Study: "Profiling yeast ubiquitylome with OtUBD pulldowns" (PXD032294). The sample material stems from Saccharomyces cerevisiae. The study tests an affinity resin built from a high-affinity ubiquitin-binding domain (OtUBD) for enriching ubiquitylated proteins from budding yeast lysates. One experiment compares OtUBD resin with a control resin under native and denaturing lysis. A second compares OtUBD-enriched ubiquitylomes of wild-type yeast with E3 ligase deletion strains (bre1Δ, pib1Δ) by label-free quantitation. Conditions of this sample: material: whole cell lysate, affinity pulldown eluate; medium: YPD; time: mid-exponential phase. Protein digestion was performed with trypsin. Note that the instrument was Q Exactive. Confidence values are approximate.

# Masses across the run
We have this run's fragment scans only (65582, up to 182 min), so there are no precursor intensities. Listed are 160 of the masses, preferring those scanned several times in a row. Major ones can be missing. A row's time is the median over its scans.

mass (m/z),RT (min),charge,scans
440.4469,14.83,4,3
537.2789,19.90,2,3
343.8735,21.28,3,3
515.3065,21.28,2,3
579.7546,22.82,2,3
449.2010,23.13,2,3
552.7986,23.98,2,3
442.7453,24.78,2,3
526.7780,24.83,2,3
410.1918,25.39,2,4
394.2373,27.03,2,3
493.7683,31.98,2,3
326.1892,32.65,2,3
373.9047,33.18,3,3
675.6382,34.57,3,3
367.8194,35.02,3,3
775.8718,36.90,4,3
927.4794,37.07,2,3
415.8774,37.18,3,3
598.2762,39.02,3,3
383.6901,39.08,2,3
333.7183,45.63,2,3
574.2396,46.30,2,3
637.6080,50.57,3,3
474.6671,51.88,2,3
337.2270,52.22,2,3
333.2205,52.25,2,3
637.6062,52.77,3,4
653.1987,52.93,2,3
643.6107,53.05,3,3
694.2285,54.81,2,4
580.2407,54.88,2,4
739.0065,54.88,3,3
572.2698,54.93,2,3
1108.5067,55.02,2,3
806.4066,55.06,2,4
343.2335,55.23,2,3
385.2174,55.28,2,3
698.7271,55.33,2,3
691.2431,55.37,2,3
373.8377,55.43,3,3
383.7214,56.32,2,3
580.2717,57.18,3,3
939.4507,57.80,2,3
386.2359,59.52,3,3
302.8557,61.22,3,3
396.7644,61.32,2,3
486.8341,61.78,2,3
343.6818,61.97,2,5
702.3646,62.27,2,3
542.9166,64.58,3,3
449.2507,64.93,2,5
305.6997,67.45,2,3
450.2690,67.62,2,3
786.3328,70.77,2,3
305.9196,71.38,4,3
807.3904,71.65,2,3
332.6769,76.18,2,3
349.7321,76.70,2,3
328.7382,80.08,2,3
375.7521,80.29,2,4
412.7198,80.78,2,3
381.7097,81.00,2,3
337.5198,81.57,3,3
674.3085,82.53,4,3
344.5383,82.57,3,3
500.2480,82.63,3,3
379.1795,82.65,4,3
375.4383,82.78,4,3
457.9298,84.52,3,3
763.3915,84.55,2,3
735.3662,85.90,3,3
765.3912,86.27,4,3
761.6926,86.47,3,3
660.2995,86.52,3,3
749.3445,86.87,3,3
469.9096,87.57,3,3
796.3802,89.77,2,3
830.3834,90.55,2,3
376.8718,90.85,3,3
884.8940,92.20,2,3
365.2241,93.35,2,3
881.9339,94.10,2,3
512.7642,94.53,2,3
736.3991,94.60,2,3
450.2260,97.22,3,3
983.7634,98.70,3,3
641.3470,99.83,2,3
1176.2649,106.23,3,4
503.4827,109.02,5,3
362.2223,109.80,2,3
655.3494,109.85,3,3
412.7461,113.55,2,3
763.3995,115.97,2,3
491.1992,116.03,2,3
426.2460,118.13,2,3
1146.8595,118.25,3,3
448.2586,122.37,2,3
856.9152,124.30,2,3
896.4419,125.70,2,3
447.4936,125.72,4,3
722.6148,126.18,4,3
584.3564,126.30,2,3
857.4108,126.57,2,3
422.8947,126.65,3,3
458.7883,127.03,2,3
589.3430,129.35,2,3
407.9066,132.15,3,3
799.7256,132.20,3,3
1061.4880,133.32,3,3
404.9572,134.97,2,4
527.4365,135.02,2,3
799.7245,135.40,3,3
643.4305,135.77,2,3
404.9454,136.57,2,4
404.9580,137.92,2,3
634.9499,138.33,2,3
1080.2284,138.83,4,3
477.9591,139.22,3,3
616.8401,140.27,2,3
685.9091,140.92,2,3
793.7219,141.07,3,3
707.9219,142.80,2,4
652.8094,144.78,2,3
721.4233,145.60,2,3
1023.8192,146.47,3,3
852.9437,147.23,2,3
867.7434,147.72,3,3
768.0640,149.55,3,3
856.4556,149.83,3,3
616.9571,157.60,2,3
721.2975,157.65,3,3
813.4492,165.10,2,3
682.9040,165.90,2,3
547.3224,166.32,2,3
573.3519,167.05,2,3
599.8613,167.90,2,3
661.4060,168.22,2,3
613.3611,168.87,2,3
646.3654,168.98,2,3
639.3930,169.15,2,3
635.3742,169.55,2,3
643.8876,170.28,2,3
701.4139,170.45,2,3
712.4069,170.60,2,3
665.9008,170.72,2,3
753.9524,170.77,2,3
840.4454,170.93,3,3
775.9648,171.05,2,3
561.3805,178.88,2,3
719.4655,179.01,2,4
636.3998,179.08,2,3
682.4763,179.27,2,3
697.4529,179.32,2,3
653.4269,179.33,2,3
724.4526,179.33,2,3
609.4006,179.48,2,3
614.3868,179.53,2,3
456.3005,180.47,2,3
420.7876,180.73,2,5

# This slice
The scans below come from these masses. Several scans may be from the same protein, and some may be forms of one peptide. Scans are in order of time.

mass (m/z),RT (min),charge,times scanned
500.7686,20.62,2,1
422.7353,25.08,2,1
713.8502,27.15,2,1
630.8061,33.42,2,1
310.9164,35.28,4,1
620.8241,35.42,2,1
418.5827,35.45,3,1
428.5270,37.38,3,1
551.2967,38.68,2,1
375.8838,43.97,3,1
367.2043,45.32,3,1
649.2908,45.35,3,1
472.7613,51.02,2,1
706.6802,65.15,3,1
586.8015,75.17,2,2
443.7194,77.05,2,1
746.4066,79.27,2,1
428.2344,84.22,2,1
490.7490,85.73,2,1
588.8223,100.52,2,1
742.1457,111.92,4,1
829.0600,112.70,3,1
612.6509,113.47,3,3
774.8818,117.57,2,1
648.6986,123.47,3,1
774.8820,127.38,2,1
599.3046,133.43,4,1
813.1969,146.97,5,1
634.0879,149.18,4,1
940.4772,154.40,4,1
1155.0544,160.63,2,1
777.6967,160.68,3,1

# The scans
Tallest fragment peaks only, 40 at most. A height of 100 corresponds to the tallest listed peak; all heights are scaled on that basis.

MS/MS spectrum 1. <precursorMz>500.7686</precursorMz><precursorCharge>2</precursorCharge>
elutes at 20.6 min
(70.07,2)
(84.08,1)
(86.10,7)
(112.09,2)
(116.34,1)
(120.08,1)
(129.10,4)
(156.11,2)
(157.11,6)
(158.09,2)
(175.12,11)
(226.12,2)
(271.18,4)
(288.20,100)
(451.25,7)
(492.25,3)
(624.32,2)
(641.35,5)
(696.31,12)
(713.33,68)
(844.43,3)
Peak assignments:
y1 +R: 175.12
y2 +I: 288.20
y8: 844.43
b7: 713.33
y1-H2O: 157.11
y1-NH3: 158.09
y2-NH3: 271.18
b7-NH3: 696.31
precursor-NH3++: 492.25
Imm-L/I: 86.10
Imm-R-NH3: 112.09
Interpretation: RQNAAGDIR (prob. 0.90)
Protein: Protein OPY2 (OPY2, Q06810)

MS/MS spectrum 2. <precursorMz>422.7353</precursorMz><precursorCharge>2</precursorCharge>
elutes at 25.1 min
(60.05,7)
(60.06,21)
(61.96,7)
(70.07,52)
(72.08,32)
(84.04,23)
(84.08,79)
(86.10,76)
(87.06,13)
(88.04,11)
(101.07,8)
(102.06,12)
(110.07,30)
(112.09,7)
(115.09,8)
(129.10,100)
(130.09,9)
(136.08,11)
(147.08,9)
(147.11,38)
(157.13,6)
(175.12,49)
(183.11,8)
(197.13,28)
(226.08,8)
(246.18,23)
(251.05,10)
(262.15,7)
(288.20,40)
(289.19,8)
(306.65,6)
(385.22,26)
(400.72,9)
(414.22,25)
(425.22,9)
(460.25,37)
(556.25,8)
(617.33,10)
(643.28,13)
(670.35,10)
Peak assignments:
y1 +R: 175.12
y2 +S: 262.15
y4 +TP: 460.25
b3 +RLD: 385.22
b6 +TPS: 670.35
precursor-NH3++: 414.22
Imm-S: 60.05
Imm-P: 70.07
Imm-L/I: 86.10
Imm-D: 88.04
Imm-R-NH3: 112.09
Interpretation: RLDTPSR (prob. 0.55) or other (prob. 0.45)
Protein: Nuclear cap-binding protein subunit 2 (CBC2, Q08920), if the peptide is right

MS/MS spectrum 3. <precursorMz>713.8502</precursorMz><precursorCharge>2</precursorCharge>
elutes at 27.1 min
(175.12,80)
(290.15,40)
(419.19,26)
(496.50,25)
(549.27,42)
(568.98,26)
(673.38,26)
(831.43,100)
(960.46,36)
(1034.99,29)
Peak assignments:
y1 +R: 175.12
y2 +D: 290.15
y3 +E: 419.19
y7: 831.43
y8 +E: 960.46
y9++ +H: 549.27
Interpretation: ITDHEGNKIEDR (prob. 0.99)
Protein: Ataxin-10 homolog (CTR86, P25355)

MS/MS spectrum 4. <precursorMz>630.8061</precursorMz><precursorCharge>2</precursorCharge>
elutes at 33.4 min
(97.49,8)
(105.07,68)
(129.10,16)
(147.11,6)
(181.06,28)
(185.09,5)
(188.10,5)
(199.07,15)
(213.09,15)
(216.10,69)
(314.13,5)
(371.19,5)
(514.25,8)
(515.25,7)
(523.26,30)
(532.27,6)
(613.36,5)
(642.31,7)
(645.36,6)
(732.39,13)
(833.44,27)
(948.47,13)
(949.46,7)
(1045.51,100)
Peak assignments:
y1 +K: 147.11
y4 +QEQ: 532.27
y5 +L: 645.36
y6 +S: 732.39
y7 +T: 833.44
y8 +D: 948.47
y9 +P: 1045.51
y9++: 523.26
b2 +SQ: 216.10
y1-H2O: 129.10
y4-NH3: 515.25
y9-H2O++: 514.25
b2-NH3: 199.07
a2: 188.10
int(PD-CO): 185.09
int(PD): 213.09
int(PDT): 314.13
int(LQE): 371.19
int(PDTSLQ): 642.31
Interpretation: SQPDTSLQEQK (prob. 0.99)
Protein: Cell wall assembly regulator SMI1 (SMI1, P32566)

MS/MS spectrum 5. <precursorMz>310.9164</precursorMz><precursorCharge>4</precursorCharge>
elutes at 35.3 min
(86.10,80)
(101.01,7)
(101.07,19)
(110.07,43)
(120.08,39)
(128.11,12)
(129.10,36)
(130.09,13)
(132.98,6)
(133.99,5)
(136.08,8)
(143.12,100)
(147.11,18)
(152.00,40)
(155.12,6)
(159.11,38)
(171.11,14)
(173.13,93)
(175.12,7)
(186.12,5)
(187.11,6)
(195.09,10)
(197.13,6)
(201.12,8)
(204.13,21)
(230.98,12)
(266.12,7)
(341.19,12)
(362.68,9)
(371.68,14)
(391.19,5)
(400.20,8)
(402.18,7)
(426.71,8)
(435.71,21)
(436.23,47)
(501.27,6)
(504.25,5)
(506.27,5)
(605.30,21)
Peak assignments:
y1 +K: 147.11
y2 +G: 204.13
y3 +H: 341.19
y4 +Y: 504.25
y5 +T: 605.30
y6++ +H: 371.68
y7++ +G: 400.20
y8++ +A: 435.71
b2 +TV: 201.12
y1-H2O: 129.10
y1-NH3: 130.09
y2-H2O: 186.12
y2-NH3: 187.11
y6-H2O++: 362.68
y7-H2O++: 391.19
y8-H2O++: 426.71
a2: 173.13
int(GI-CO): 143.12
int(GI): 171.11
int(GH): 195.09
int(AGH): 266.12
int(HTY): 402.18
Imm-L/I: 86.10
Imm-H: 110.07
Imm-Y: 136.08
Interpretation: TVGIAGHTYHGK (prob. 0.99)
Protein: Alpha-factor-transporting ATPase (STE6, P12866)

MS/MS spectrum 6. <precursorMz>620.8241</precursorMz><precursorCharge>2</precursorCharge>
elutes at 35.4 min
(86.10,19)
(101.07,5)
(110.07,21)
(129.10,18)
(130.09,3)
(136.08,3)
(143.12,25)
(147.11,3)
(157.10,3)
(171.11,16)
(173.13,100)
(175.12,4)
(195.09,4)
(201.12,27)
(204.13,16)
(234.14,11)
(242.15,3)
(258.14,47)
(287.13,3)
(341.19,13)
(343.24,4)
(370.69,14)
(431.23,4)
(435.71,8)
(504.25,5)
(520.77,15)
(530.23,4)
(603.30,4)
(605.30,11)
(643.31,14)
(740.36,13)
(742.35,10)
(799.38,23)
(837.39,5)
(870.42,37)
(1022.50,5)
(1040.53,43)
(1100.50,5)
The same neutral mass as scan 5, in a different charge state and at about the same time. Shared peaks include scan 5's b2, y1, y2, y3, y4, y5 and y8++.
Peak assignments:
y1 +K: 147.11
y2 +G: 204.13
y3 +H: 341.19
y4 +Y: 504.25
y5 +T: 605.30
y7 +GH: 799.38
y8 +A: 870.42
y8++: 435.71
y10 +GI: 1040.53
y10++: 520.77
b2 +TV: 201.12
b3 +G: 258.14
y1-H2O: 129.10
y1-NH3: 130.09
a2: 173.13
int(GI-CO): 143.12
int(VG): 157.10
int(GI): 171.11
int(GH): 195.09
int(GIA): 242.15
Imm-L/I: 86.10
Imm-H: 110.07
Imm-Y: 136.08
Interpretation: TVGIAGHTYHGK (prob. 0.99)
Protein: Alpha-factor-transporting ATPase (STE6, P12866)

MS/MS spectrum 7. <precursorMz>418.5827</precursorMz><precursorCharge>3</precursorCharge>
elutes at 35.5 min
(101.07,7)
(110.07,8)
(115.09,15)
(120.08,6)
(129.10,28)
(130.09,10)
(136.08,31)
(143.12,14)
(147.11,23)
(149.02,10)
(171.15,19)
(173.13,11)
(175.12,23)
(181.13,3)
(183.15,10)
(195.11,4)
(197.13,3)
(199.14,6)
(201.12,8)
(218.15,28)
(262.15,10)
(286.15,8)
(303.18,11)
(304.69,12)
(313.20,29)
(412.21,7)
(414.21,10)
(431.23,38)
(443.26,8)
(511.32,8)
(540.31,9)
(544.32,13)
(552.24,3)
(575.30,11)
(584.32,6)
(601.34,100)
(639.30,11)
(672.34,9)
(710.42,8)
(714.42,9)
Peak assignments:
y1 +R: 175.12
y2 +Q: 303.18
y3 +Q: 431.23
y4 +L: 544.32
y5 +G: 601.34
y6 +L: 714.42
b2++ +KK: 129.10
b4 +GE: 443.26
b5 +P: 540.31
b7 +LG: 710.42
y2-NH3: 286.15
y3-NH3: 414.21
y5-NH3: 584.32
b5-NH3++: 262.15
Imm-Q: 101.07
Interpretation: KKGEPLGLQQR (prob. 0.99)
Protein: Protein SMY2 (SMY2, P32909)

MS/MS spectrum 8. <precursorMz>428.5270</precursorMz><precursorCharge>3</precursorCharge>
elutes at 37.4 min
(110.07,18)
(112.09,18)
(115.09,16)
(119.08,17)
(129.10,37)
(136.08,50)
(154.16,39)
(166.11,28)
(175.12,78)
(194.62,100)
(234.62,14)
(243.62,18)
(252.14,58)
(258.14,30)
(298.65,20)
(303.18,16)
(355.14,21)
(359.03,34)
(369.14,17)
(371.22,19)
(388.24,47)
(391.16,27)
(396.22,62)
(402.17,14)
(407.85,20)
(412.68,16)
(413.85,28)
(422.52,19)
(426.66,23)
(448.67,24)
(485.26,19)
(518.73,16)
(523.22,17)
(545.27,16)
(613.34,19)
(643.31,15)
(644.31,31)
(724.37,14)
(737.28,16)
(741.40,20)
Peak assignments: none
Interpretation: not identified

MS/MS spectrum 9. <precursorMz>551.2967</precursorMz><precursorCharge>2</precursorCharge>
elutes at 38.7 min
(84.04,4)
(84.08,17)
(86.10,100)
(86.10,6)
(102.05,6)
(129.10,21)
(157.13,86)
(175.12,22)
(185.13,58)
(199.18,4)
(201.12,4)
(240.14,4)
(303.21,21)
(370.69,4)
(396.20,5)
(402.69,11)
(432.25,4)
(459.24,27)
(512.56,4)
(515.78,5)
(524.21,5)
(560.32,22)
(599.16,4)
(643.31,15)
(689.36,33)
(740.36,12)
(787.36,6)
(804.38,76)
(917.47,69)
Peak assignments:
y1 +R: 175.12
y2 +K: 303.21
y3 +E: 432.25
y4 +Q: 560.32
y5 +E: 689.36
y6 +D: 804.38
y6++: 402.69
y7 +L: 917.47
y7++: 459.24
y8++ +L: 515.78
b2 +AL: 185.13
y6-NH3: 787.36
a2: 157.13
Imm-E-H2O: 84.04
Imm-K-NH3: 84.08
Imm-L/I: 86.10
Imm-E: 102.05
Interpretation: ALLDEQEKR (prob. 0.99)
Protein: Protein SMY2 (SMY2, P32909)

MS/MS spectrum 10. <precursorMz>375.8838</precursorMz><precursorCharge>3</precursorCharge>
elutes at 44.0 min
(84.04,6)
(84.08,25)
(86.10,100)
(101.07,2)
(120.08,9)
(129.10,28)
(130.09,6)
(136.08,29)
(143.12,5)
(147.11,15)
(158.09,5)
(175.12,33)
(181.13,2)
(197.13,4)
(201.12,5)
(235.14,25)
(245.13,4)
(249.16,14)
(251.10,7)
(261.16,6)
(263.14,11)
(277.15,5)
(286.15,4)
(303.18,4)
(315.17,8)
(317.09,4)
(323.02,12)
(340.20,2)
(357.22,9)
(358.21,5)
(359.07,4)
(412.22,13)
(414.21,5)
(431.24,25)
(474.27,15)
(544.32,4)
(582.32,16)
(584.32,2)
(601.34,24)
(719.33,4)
Relative to scan 7, this peptide measures about 128.10 Da lighter. Recurring here: that scan's y1, y2, y3, y4 and y5. Moved by the same mass: scan 7's b4 to 315.17 (b3 here), b5 to 412.22 (b4 here), b7 to 582.32 (b6 here).
Peak assignments:
y1 +R: 175.12
y2 +Q: 303.18
y3 +Q: 431.24
y4 +L: 544.32
y5 +G: 601.34
b3 +KGE: 315.17
b4 +P: 412.22
b6 +LG: 582.32
y1-NH3: 158.09
y2-NH3: 286.15
y3-NH3: 414.21
y5-NH3: 584.32
Imm-E-H2O: 84.04
Imm-K-NH3: 84.08
Imm-L/I: 86.10
Imm-Q: 101.07
Interpretation: KGEPLGLQQR (prob. 0.99)
Protein: Protein SMY2 (SMY2, P32909)

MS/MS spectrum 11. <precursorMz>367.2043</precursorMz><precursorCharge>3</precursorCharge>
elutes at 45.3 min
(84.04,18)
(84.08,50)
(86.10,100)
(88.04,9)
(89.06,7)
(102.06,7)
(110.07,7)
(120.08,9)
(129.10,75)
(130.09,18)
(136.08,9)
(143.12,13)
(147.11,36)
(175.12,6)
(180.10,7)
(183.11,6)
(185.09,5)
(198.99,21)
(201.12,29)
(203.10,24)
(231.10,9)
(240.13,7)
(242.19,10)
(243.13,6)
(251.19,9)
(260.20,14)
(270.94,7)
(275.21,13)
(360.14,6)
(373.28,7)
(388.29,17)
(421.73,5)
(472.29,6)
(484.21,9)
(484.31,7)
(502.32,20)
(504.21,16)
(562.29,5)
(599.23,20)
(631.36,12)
Peak assignments:
y1 +K: 147.11
y2 +K: 275.21
y3 +L: 388.29
y4++ +L: 251.19
b2 +(-17.03)-QK: 240.13
b3++ +E: 185.09
b4 +D: 484.21
b5 +D: 599.23
y1-H2O: 129.10
y1-NH3: 130.09
y7-H2O++: 421.73
a1: 84.04
Imm-K-NH3: 84.08
Imm-L/I: 86.10
Imm-D: 88.04
Imm-E: 102.06
Interpretation: (-17.03)-QKEDDLLKK (prob. 0.99)
Protein: Protein SMY2 (SMY2, P32909)

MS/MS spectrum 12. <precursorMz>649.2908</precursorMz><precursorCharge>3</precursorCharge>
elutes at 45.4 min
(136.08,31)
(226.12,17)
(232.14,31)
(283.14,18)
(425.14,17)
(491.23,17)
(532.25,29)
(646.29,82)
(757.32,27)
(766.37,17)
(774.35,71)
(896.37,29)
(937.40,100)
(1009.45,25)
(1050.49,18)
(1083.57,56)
Peak assignments:
y2 +GR: 232.14
y5 +AND: 532.25
y6 +N: 646.29
y7 +Q: 774.35
y8 +Y: 937.40
y9 +I: 1050.49
b4: 425.14
b8: 896.37
b9 +I: 1009.45
y7-NH3: 757.32
Imm-Y: 136.08
Interpretation: HGDDKDVEIYQNANDGR (prob. 0.90)
Protein: mRNA decay factor CTH1 (CTH1, P47976)

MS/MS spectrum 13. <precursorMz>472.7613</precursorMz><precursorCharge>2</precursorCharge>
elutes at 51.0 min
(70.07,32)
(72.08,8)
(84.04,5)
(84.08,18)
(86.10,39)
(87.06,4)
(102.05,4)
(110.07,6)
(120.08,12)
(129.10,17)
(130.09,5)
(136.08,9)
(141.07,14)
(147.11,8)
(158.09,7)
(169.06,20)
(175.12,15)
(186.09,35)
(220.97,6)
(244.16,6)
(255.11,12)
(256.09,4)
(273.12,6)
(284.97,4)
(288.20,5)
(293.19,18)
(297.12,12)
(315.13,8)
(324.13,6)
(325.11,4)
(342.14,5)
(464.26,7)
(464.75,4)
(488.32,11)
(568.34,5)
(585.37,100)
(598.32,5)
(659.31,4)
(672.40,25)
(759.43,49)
Peak assignments:
y1 +R: 175.12
y2 +L: 288.20
y4 +SI: 488.32
y5 +P: 585.37
y5++: 293.19
y6 +S: 672.40
y7 +S: 759.43
b2 +AN: 186.09
b3 +S: 273.12
y5-NH3: 568.34
b2-NH3: 169.06
b3-H2O: 255.11
b3-NH3: 256.09
b4-H2O: 342.14
a2: 158.09
Imm-P: 70.07
Imm-L/I: 86.10
Imm-N: 87.06
Interpretation: ANSSPSILR (prob. 0.99)
Protein: Vitamin B6 transporter TPN1 (TPN1, P53099)

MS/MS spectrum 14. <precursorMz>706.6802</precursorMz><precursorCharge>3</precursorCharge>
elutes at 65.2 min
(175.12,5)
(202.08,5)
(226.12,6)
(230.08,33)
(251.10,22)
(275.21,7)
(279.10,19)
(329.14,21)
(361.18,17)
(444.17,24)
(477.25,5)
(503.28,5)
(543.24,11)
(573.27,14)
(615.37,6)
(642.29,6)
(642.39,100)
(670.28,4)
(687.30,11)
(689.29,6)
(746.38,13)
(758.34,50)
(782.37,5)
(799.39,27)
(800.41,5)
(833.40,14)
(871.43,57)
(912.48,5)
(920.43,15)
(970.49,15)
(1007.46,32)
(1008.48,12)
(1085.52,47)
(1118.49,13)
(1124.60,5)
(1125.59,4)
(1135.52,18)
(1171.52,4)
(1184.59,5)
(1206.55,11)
Peak assignments:
y4: 503.28
y7 +SNE: 833.40
y8 +S: 920.43
y9 +S: 1007.46
y10 +Q: 1135.52
y11 +A: 1206.55
b7: 799.39
b8 +L: 912.48
y10-NH3: 1118.49
b2-H2O: 226.12
b7-NH3: 782.37
Interpretation: DKVLDNNLAQSSSNENLEK (prob. 0.90)
Protein: Nuclear rim protein 1 (NUR1, Q12066)

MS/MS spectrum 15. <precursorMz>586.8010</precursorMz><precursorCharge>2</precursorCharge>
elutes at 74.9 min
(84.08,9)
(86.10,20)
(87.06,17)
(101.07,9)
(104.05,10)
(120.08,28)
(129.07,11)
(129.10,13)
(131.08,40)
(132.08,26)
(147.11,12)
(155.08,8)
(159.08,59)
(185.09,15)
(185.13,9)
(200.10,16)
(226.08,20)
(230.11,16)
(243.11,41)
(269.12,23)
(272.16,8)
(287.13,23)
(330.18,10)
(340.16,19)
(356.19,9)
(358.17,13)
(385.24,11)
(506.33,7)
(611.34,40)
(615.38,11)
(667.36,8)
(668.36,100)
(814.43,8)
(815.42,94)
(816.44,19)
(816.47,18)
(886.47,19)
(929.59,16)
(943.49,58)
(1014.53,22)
Peak assignments: none
Interpretation: no confident match

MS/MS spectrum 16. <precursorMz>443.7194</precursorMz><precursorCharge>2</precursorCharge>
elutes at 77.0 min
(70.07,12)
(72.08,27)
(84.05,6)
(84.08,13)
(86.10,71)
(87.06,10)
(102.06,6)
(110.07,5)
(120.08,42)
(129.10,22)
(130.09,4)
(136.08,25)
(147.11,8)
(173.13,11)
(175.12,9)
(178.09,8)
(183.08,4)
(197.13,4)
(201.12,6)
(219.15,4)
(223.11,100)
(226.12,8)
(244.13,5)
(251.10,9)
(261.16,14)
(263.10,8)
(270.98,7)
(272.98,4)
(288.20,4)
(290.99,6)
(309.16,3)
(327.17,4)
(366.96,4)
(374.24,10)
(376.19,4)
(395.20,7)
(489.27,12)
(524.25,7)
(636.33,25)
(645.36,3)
Peak assignments:
y1 +K: 147.11
y2 +N: 261.16
y3 +L: 374.24
y4 +D: 489.27
y5 +F: 636.33
b2 +SY: 251.10
y1-H2O: 129.10
y1-NH3: 130.09
y2-NH3: 244.13
a2: 223.11
int(FD): 263.10
int(FDL): 376.19
Imm-K-NH3: 84.08
Imm-L/I: 86.10
Imm-N: 87.06
Imm-F: 120.08
Imm-Y: 136.08
Interpretation: SYFDLNK (prob. 0.99)
Protein: Dolichyl-diphosphooligosaccharide--protein glycosyltransferase subunit 1 (OST1, P41543)

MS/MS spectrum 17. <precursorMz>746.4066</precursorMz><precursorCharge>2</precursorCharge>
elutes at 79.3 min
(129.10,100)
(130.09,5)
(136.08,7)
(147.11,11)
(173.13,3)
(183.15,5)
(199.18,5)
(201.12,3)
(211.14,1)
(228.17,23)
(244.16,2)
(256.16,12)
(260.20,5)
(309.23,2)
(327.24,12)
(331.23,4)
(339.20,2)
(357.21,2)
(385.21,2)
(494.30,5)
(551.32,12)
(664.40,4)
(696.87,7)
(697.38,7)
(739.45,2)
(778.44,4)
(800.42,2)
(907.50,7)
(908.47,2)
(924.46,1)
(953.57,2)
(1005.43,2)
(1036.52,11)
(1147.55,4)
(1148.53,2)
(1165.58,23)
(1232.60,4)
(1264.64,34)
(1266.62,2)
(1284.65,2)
Peak assignments:
y1 +K: 147.11
y2 +L: 260.20
y3 +A: 331.23
y4 +Y: 494.30
y5 +G: 551.32
y6 +I: 664.40
y7 +N: 778.44
y8 +E: 907.50
y9 +E: 1036.52
y10 +E: 1165.58
y11 +V: 1264.64
y12++ +K: 696.87
b2 +VK: 228.17
b3 +V: 327.24
y1-H2O: 129.10
y1-NH3: 130.09
y10-NH3: 1148.53
b2-NH3: 211.14
b3-H2O: 309.23
b8-NH3: 924.46
int(KVE-H2O): 339.20
int(KVE): 357.21
Imm-Y: 136.08
Interpretation: VKVEEENIGYALK (prob. 0.99)
Protein: Alpha-factor-transporting ATPase (STE6, P12866)

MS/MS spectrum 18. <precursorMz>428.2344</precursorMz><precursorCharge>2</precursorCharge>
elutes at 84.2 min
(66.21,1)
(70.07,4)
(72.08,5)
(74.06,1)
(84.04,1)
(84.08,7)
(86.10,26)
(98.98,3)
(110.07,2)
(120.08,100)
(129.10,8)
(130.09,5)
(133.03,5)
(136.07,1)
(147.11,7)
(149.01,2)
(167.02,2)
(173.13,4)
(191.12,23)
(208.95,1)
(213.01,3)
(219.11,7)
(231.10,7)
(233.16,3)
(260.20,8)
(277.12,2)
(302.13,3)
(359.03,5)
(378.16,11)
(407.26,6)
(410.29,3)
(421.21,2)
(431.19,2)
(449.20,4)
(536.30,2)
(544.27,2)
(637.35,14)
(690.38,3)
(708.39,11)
Peak assignments:
y1 +K: 147.11
y2 +I: 260.20
y3 +F: 407.26
y4 +E: 536.30
y5 +T: 637.35
y6 +A: 708.39
b2 +FA: 219.11
b4 +TE: 449.20
y1-H2O: 129.10
y1-NH3: 130.09
y6-H2O: 690.38
b4-H2O: 431.19
a2: 191.12
a4: 421.21
int(TE): 231.10
int(EF): 277.12
int(ATE): 302.13
int(TEF): 378.16
Imm-T: 74.06
Imm-E-H2O: 84.04
Imm-K-NH3: 84.08
Imm-L/I: 86.10
Imm-F: 120.08
Interpretation: FATEFIK (prob. 0.99)
Protein: Protein SMY2 (SMY2, P32909)

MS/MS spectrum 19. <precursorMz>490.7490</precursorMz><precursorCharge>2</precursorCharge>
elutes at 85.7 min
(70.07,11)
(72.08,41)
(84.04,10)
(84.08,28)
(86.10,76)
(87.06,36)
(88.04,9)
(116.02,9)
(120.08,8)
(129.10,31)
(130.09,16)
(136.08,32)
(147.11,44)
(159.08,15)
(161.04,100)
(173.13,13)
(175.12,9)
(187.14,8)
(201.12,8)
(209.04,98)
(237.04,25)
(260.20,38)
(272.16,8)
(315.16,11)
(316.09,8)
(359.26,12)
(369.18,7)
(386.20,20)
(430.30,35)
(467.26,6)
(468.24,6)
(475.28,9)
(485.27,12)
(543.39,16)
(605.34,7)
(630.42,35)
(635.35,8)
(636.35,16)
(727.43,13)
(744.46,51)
Peak assignments:
y1 +K: 147.11
y2 +L: 260.20
y3 +V: 359.26
y4 +A: 430.30
y5 +I: 543.39
y6 +S: 630.42
y7 +N: 744.46
b2 +SC(+45.99): 237.04
y1-H2O: 129.10
y1-NH3: 130.09
y7-NH3: 727.43
a2: 209.04
int(SI-CO): 173.13
int(SI): 201.12
int(SIA): 272.16
int(NSI): 315.16
int(NSIA): 386.20
Imm-V: 72.08
Imm-K-NH3: 84.08
Imm-L/I: 86.10
Imm-N: 87.06
Interpretation: SC(+45.99)NSIAVLK (prob. 0.99)
Protein: Alpha-factor-transporting ATPase (STE6, P12866)

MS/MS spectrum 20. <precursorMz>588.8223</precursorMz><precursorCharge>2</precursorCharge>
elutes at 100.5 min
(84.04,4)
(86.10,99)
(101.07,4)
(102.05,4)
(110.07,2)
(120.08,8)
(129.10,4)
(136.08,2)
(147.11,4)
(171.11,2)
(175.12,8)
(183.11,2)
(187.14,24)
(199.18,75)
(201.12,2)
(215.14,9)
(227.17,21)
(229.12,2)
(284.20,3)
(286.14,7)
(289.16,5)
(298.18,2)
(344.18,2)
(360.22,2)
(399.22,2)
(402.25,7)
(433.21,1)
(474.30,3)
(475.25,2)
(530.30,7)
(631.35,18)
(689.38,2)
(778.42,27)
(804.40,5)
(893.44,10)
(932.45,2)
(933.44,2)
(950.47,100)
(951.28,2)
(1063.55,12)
Peak assignments:
y1 +R: 175.12
y2 +N: 289.16
y3 +I: 402.25
y4 +Q: 530.30
y5 +T: 631.35
y6 +F: 778.42
y7 +D: 893.44
y8 +G: 950.47
y9 +L: 1063.55
b2 +LL: 227.17
b3 +G: 284.20
b4 +D: 399.22
y8-H2O: 932.45
y8-NH3: 933.44
a2: 199.18
int(LG): 171.11
int(LGD): 286.14
int(LGDF): 433.21
Imm-Q-NH3: 84.04
Imm-L/I: 86.10
Imm-Q: 101.07
Imm-F: 120.08
Interpretation: LLGDFTQINR (prob. 0.99)
Protein: Alpha-factor-transporting ATPase (STE6, P12866)

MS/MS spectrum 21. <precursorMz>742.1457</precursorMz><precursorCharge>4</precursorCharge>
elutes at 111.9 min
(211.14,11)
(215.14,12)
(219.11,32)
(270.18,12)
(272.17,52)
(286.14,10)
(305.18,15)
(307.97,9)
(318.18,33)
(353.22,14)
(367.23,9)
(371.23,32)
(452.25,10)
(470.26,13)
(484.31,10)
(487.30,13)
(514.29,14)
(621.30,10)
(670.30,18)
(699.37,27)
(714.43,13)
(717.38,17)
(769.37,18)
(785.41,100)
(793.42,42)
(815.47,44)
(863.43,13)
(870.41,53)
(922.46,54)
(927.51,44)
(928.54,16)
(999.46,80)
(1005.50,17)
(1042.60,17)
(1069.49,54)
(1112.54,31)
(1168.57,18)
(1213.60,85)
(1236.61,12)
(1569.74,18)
Peak assignments:
y2 +PR: 272.17
y4 +SK: 487.30
y6 +NL: 714.43
y7 +T: 815.47
y9 +NI: 1042.60
y14++: 785.41
b7: 717.38
b9 +PL: 927.51
b7-H2O: 699.37
int(PTS): 286.14
int(PTSLA): 470.26
Interpretation: SKDTALTPLPTSLAPSNNDNITNLSKPR (prob. 0.90)
Protein: mRNA decay factor CTH1 (CTH1, P47976)

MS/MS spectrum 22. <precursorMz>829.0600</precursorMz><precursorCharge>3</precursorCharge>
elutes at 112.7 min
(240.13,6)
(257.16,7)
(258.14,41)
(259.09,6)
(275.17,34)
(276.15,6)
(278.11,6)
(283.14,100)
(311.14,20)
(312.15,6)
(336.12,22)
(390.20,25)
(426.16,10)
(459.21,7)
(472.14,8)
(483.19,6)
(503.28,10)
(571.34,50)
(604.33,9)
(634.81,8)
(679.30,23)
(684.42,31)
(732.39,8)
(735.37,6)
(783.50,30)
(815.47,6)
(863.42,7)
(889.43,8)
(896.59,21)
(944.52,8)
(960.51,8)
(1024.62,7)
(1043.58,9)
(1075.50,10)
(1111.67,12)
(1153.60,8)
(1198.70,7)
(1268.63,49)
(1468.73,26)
Peak assignments:
y2 +QK: 275.17
y3 +D: 390.20
y4 +I: 503.28
y5 +T: 604.33
y6 +Q: 732.39
y10: 1153.60
y11 +N(+0.98): 1268.63
y11++: 634.81
y13 +SI: 1468.73
b2 +FY: 311.14
b3 +D: 426.16
b4 +G: 483.19
y2-H2O: 257.16
y2-NH3: 258.14
a2: 283.14
int(YN): 278.11
int(YDG): 336.12
Interpretation: FYDGYNGSISIN(+0.98)GHNIQTIDQK (prob. 0.80) or FYDGYNGSISINGHN(+0.98)IQTIDQK (prob. 0.10)
Protein: Alpha-factor-transporting ATPase (STE6, P12866)

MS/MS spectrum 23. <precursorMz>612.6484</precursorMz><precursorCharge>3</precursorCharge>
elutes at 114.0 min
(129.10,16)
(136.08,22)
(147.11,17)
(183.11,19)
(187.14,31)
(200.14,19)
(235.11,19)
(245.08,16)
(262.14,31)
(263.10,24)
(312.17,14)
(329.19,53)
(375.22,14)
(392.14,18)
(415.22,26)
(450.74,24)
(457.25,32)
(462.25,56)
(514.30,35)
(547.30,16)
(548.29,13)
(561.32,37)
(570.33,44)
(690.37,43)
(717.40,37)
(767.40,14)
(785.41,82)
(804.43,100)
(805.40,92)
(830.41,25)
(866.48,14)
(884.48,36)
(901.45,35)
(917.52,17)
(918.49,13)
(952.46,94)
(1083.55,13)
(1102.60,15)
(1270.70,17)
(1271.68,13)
Peak assignments:
y1 +K: 147.11
y2 +D: 262.14
y3 +L: 375.22
y4 +S: 462.25
y5 +V: 561.32
y6 +E: 690.37
y7 +D: 805.40
y8 +F: 952.46
b3 +K(+114.03)TA: 415.22
b7: 785.41
b8 +V: 884.48
y1-H2O: 129.10
b7-H2O: 767.40
b8-H2O: 866.48
int(FD-CO): 235.11
int(DE): 245.08
int(FD): 263.10
int(FDE): 392.14
Interpretation: K(+114.03)TAVVDGVFDEVSLDK (prob. 0.85) or other (prob. 0.15)
Protein: Peroxiredoxin TSA1 (TSA1, P34760)

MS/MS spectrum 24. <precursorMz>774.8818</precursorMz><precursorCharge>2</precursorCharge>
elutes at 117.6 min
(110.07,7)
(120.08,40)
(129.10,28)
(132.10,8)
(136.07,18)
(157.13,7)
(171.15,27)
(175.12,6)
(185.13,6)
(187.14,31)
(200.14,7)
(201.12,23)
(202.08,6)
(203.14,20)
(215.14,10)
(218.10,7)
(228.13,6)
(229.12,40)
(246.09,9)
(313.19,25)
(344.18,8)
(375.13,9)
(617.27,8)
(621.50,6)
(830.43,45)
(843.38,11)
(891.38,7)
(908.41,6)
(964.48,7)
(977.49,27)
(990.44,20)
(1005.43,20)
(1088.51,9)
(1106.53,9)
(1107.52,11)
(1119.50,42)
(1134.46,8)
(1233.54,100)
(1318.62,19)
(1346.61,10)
Peak assignments:
y1 +L: 132.10
y2 +A: 203.14
b2 +VE: 229.12
b7: 843.38
b8 +F: 990.44
b9 +E: 1119.50
b10 +N: 1233.54
b10++: 617.27
b11 +I: 1346.61
y2-H2O: 185.13
a2: 201.12
a11: 1318.62
int(NI-CO): 200.14
int(NI): 228.13
Imm-F: 120.08
Interpretation: VEEAREEFENIAL (prob. 0.99)
Protein: Cell wall assembly regulator SMI1 (SMI1, P32566)

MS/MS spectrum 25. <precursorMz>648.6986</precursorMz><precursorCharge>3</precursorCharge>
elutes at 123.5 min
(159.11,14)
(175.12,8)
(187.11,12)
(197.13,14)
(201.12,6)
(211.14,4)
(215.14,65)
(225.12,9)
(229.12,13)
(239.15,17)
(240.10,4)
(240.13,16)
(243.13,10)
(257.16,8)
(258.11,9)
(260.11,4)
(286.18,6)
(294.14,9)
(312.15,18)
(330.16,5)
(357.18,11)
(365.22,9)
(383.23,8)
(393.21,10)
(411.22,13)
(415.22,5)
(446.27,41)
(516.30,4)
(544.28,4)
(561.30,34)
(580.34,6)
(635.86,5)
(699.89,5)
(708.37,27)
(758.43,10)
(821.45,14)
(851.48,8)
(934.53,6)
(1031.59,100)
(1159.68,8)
Peak assignments:
y1 +R: 175.12
y4 +GTI: 446.27
y5 +N(+0.98): 561.30
y6 +F: 708.37
y7 +L: 821.45
y8 +L: 934.53
y9 +P: 1031.59
y9++: 516.30
y10 +K: 1159.68
y10++: 580.34
y13++ +VEQ: 758.43
y15++ +SV: 851.48
b2 +EI: 243.13
b3 +S: 330.16
y5-NH3: 544.28
y11-NH3++: 635.86
y12-H2O++: 699.89
b2-H2O: 225.12
b3-H2O: 312.15
a2: 215.14
int(SV-CO): 159.11
int(SV): 187.11
int(IS): 201.12
int(PL): 211.14
int(VE): 229.12
int(EQ-H2O): 240.10
int(QK): 257.16
int(EQ): 258.11
int(SVV): 286.18
int(VEQ): 357.18
int(SVVE): 415.22
Interpretation: EISVVEQKPLLFN(+0.98)GTIR (prob. 0.99)
Protein: Alpha-factor-transporting ATPase (STE6, P12866)

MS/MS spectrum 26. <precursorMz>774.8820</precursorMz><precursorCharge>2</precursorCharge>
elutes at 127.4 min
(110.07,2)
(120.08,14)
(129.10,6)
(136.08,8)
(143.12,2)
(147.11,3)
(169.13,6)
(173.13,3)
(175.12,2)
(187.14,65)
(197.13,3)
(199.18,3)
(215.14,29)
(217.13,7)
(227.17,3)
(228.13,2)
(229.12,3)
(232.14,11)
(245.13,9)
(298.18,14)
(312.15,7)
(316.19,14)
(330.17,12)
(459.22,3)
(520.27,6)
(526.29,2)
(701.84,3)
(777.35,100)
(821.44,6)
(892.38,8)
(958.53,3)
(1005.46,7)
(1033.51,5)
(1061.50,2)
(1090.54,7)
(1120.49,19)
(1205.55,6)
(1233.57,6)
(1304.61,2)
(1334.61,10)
Peak assignments:
y1 +R: 175.12
y2 +G: 232.14
y7: 777.35
y8 +D: 892.38
y9 +L: 1005.46
y10 +D: 1120.49
y11 +I: 1233.57
y12 +T: 1334.61
b2 +TI: 215.14
b3 +T: 316.19
b2-H2O: 197.13
b3-H2O: 298.18
b5-H2O: 526.29
a2: 187.14
int(ID): 229.12
int(TID-H2O): 312.15
int(TID): 330.17
Imm-F: 120.08
Interpretation: TITIDLDPGFEDGR (prob. 0.99)
Protein: Nuclear cap-binding protein subunit 2 (CBC2, Q08920)

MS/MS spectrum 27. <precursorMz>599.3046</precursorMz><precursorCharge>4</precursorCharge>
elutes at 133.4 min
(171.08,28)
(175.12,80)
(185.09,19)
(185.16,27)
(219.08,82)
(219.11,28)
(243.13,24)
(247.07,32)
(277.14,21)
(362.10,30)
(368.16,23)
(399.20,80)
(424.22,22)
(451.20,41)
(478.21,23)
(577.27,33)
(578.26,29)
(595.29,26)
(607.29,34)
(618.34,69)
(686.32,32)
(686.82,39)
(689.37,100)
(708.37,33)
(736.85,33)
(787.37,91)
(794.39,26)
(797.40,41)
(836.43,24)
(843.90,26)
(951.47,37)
Peak assignments:
y1 +R: 175.12
y6: 797.40
y6++: 399.20
y10++: 607.29
y12++ +SA: 686.32
y13++ +T: 736.85
y14++ +T: 787.37
b5: 595.29
b6 +I: 708.37
b4-H2O: 478.21
b5-H2O: 577.27
b5-NH3: 578.26
int(MD-CO): 219.08
int(MD): 247.07
int(FGY): 368.16
y12++ 13C: 686.82
Interpretation: QFGYVILTTSAGIMDHEEARR (prob. 0.90)
Protein: Small ribosomal subunit protein uS8A (RPS22A, P0C0W1) (or a close relative)

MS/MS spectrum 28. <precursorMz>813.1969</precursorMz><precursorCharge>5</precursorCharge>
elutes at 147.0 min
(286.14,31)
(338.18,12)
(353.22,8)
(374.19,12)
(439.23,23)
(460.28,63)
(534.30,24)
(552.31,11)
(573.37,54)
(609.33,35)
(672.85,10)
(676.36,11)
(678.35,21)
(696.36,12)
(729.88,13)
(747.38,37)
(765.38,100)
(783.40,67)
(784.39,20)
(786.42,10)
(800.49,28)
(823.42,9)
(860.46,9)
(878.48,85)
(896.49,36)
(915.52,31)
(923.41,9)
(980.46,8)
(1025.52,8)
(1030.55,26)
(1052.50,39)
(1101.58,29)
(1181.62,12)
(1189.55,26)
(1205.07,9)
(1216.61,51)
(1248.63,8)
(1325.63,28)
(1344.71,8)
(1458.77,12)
Peak assignments:
y4: 460.28
y5 +I: 573.37
y7 +NL: 800.49
y8 +D: 915.52
y9 +D: 1030.55
y10 +A: 1101.58
y11 +D: 1216.61
y12 +K: 1344.71
y12++: 672.85
y13 +N: 1458.77
y13++: 729.88
y14++ +L: 786.42
y18++: 1025.52
y20+++ +DE: 765.38
y21++ +D: 1205.07
y24+++ +DDE: 923.41
y36+++: 1325.63
b3 +SHI: 338.18
b4 +T: 439.23
b5 +L: 552.31
b6 +G: 609.33
b7 +S: 696.36
b8 +S: 783.40
b9 +I: 896.49
b12 +LDG: 1181.62
b5-H2O: 534.30
b7-H2O: 678.35
b9-H2O: 878.48
int(LDG): 286.14
Interpretation: SHITLGSSILDGLDDEDDEHNQVLNKDADDNLITAIR (prob. 0.99)
Protein: Protein OPY2 (OPY2, Q06810)

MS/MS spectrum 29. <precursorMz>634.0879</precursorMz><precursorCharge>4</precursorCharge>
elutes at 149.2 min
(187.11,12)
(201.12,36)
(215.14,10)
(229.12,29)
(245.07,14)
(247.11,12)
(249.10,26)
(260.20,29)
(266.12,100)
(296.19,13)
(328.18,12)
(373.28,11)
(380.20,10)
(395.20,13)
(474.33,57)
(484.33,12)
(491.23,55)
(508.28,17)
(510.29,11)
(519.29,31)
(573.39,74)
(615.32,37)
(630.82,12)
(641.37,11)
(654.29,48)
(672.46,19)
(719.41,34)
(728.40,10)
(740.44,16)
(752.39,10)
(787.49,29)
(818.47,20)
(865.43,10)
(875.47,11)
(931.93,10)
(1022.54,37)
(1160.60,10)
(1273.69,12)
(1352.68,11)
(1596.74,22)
Peak assignments:
y2 +LK: 260.20
y3 +I: 373.28
y4 +T: 474.33
y5 +V: 573.39
y6 +V: 672.46
y7 +D: 787.49
y10 +EDE: 1160.60
y11 +L: 1273.69
b2 +HQ: 266.12
b4 +PQ: 491.23
b5 +Y: 654.29
b11++: 630.82
b2-NH3: 249.10
int(LS): 201.12
int(TI): 215.14
int(ED): 245.07
int(GLSH): 395.20
Interpretation: HQPQYVGLSHILEDEDVVTILK (prob. 0.99)
Protein: Ribosome-interacting GTPase 1 (RBG1, P39729)

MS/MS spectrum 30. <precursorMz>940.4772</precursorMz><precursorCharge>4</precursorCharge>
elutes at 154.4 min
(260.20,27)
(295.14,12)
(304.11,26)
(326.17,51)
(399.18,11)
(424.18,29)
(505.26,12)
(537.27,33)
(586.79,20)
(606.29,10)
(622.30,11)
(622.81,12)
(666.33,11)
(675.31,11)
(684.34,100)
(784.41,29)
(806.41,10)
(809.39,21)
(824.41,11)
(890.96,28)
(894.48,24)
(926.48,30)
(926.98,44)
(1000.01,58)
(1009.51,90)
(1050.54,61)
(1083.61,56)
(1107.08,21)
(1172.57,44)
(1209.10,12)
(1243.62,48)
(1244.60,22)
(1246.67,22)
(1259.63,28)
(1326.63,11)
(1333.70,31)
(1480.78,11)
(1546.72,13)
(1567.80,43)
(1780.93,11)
Peak assignments:
y2 +LK: 260.20
y10: 1083.61
y11 +Y: 1246.67
y12 +S: 1333.70
y13 +F: 1480.78
y14 +S: 1567.80
y14++: 784.41
y16 +NV: 1780.93
y16++: 890.96
y17++ +A: 926.48
y18++ +F: 1000.01
y19++ +T: 1050.54
y20++ +L: 1107.08
b5: 537.27
b6 +F: 684.34
b8 +PL: 894.48
b9 +D: 1009.51
b9++: 505.26
b10 +Y: 1172.57
b10++: 586.79
b11 +A: 1243.62
b11++: 622.30
b14 +TSD: 1546.72
b6-H2O: 666.33
b12-H2O: 1326.63
int(TSD): 304.11
int(PLD): 326.17
b11++ 13C: 622.81
y17++ 13C: 926.98
Interpretation: TVAHQFPLDYATSDLTFANVSFSYPSRPSEAVLK (prob. 0.99)
Protein: Alpha-factor-transporting ATPase (STE6, P12866)

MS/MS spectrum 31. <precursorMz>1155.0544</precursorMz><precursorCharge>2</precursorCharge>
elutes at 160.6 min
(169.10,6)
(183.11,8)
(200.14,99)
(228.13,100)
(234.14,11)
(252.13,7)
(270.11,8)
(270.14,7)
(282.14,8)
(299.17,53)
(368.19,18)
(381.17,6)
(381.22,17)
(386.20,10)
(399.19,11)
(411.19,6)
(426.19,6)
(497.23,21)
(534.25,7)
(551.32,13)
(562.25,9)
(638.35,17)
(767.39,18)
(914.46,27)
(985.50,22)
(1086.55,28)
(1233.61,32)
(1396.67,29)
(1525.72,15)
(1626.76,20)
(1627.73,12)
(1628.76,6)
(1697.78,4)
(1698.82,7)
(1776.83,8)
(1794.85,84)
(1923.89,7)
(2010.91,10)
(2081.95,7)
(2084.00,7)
Peak assignments:
y2 +SK: 234.14
y3 +F: 381.22
y5 +GI: 551.32
y6 +S: 638.35
y7 +E: 767.39
y8 +F: 914.46
y9 +A: 985.50
y10 +T: 1086.55
y11 +F: 1233.61
y12 +Y: 1396.67
y13 +E: 1525.72
y14 +T: 1626.76
y15 +A: 1697.78
y16 +P: 1794.85
y17 +E: 1923.89
y18 +S: 2010.91
y19 +A: 2081.95
b2 +NI: 228.13
b3 +A: 299.17
b4 +S: 386.20
y16-H2O: 1776.83
b3-NH3: 282.14
b4-H2O: 368.19
b5-H2O: 497.23
a2: 200.14
int(PA): 169.10
int(PAT-H2O): 252.13
int(PAT): 270.14
int(EPAT): 399.19
int(PATEY): 562.25
Interpretation: NIASEPATEYFTAFESGIFSK (prob. 0.99)
Protein: Dolichyl-diphosphooligosaccharide--protein glycosyltransferase subunit 1 (OST1, P41543)

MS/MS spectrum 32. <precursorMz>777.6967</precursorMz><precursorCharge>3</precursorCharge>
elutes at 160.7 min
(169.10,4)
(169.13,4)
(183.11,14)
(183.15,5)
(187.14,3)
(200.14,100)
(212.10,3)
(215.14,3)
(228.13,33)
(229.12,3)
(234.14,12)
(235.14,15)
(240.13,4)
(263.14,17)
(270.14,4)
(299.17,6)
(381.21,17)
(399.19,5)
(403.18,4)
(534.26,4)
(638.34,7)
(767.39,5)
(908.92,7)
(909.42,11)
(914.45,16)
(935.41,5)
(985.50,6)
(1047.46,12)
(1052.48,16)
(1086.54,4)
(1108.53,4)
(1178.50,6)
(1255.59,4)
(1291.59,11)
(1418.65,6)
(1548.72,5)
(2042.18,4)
Relative to scan 31, this peptide measures about 21.97 Da heavier. Shared peaks include that scan's b3, y2, y3, y6, y7, y8, y9 and y10.
Peak assignments:
y2 +SK: 234.14
y3 +F: 381.21
y6 +SGI: 638.34
y7 +E: 767.39
y8 +F: 914.45
y9 +A: 985.50
y10 +T: 1086.54
y16++: 908.92
y19++ +ASE: 1052.48
b2 +NI: 228.13
b3 +A: 299.17
b9: 935.41
a2: 200.14
int(PA): 169.10
int(PAT): 270.14
int(EPAT): 399.19
y16++ 13C: 909.42
Interpretation: NIASEPATEYFTAFESGIFSK and a sodium ion in place of a proton (+21.982 Da), position not fixed by the fragments (prob. 0.90)
Protein: Dolichyl-diphosphooligosaccharide--protein glycosyltransferase subunit 1 (OST1, P41543)

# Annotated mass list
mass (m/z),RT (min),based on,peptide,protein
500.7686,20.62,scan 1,RQNAAGDIR,OPY2
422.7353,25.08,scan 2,RLDTPSR (uncertain),"CBC2, if the peptide is right"
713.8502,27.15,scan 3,ITDHEGNKIEDR,CTR86
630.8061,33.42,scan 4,SQPDTSLQEQK,SMI1
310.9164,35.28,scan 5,TVGIAGHTYHGK,STE6
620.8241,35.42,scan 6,TVGIAGHTYHGK,STE6
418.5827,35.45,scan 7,KKGEPLGLQQR,SMY2
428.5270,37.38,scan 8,no label,-
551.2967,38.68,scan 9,ALLDEQEKR,SMY2
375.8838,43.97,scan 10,KGEPLGLQQR,SMY2
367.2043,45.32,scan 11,(-17.03)-QKEDDLLKK,SMY2
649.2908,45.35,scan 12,HGDDKDVEIYQNANDGR,CTH1
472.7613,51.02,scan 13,ANSSPSILR,TPN1
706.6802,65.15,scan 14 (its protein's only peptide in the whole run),DKVLDNNLAQSSSNENLEK,NUR1 (rests on one peptide)
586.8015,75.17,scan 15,no label,-
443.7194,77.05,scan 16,SYFDLNK,OST1
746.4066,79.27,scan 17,VKVEEENIGYALK,STE6
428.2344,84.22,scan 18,FATEFIK,SMY2
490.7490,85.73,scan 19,SC(+45.99)NSIAVLK,STE6
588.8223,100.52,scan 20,LLGDFTQINR,STE6
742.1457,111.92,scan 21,SKDTALTPLPTSLAPSNNDNITNLSKPR,CTH1
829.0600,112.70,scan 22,FYDGYNGSISIN(+0.98)GHNIQTIDQK (uncertain),STE6
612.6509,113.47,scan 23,K(+114.03)TAVVDGVFDEVSLDK,TSA1
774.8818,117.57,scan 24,VEEAREEFENIAL,SMI1
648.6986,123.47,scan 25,EISVVEQKPLLFN(+0.98)GTIR,STE6
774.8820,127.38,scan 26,TITIDLDPGFEDGR,CBC2
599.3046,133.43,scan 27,QFGYVILTTSAGIMDHEEARR,RPS22A (or a close relative)
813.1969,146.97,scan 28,SHITLGSSILDGLDDEDDEHNQVLNKDADDNLITAIR,OPY2
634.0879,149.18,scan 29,HQPQYVGLSHILEDEDVVTILK,RBG1
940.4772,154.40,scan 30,TVAHQFPLDYATSDLTFANVSFSYPSRPSEAVLK,STE6
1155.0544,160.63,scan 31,NIASEPATEYFTAFESGIFSK,OST1
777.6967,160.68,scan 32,"NIASEPATEYFTAFESGIFSK, carrying a sodium ion in place of a proton (+21.982 Da) at an undetermined site",OST1

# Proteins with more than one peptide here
- Scans 1 and 28: 2 peptides of Protein OPY2 (OPY2, Q06810). These scans cover residues 227-272 of its 360 residues.
- Scans 4 and 24: 2 peptides of Cell wall assembly regulator SMI1 (SMI1, P32566). These scans cover residues 350-360 and 493-505 of its 505 residues.
- Scans 5, 6, 17, 19, 20, 22, 25 and 30: 7 peptides of Alpha-factor-transporting ATPase (STE6, P12866). These scans cover residues 130-139, 343-376, 408-429, 672-684, 1035-1046, 1129-1145 and 1253-1261 of its 1290 residues.
- Scans 7, 9, 10, 11 and 18: 5 peptides of Protein SMY2 (SMY2, P32909). These scans cover residues 377-385, 403-411, 489-499 and 692-698 of its 740 residues.
- Scans 12 and 21: 2 peptides of mRNA decay factor CTH1 (CTH1, P47976). These scans cover residues 267-311 of its 325 residues.
- Scans 16, 31 and 32: 2 peptides of Dolichyl-diphosphooligosaccharide--protein glycosyltransferase subunit 1 (OST1, P41543). These scans cover residues 57-77 and 408-414 of its 476 residues.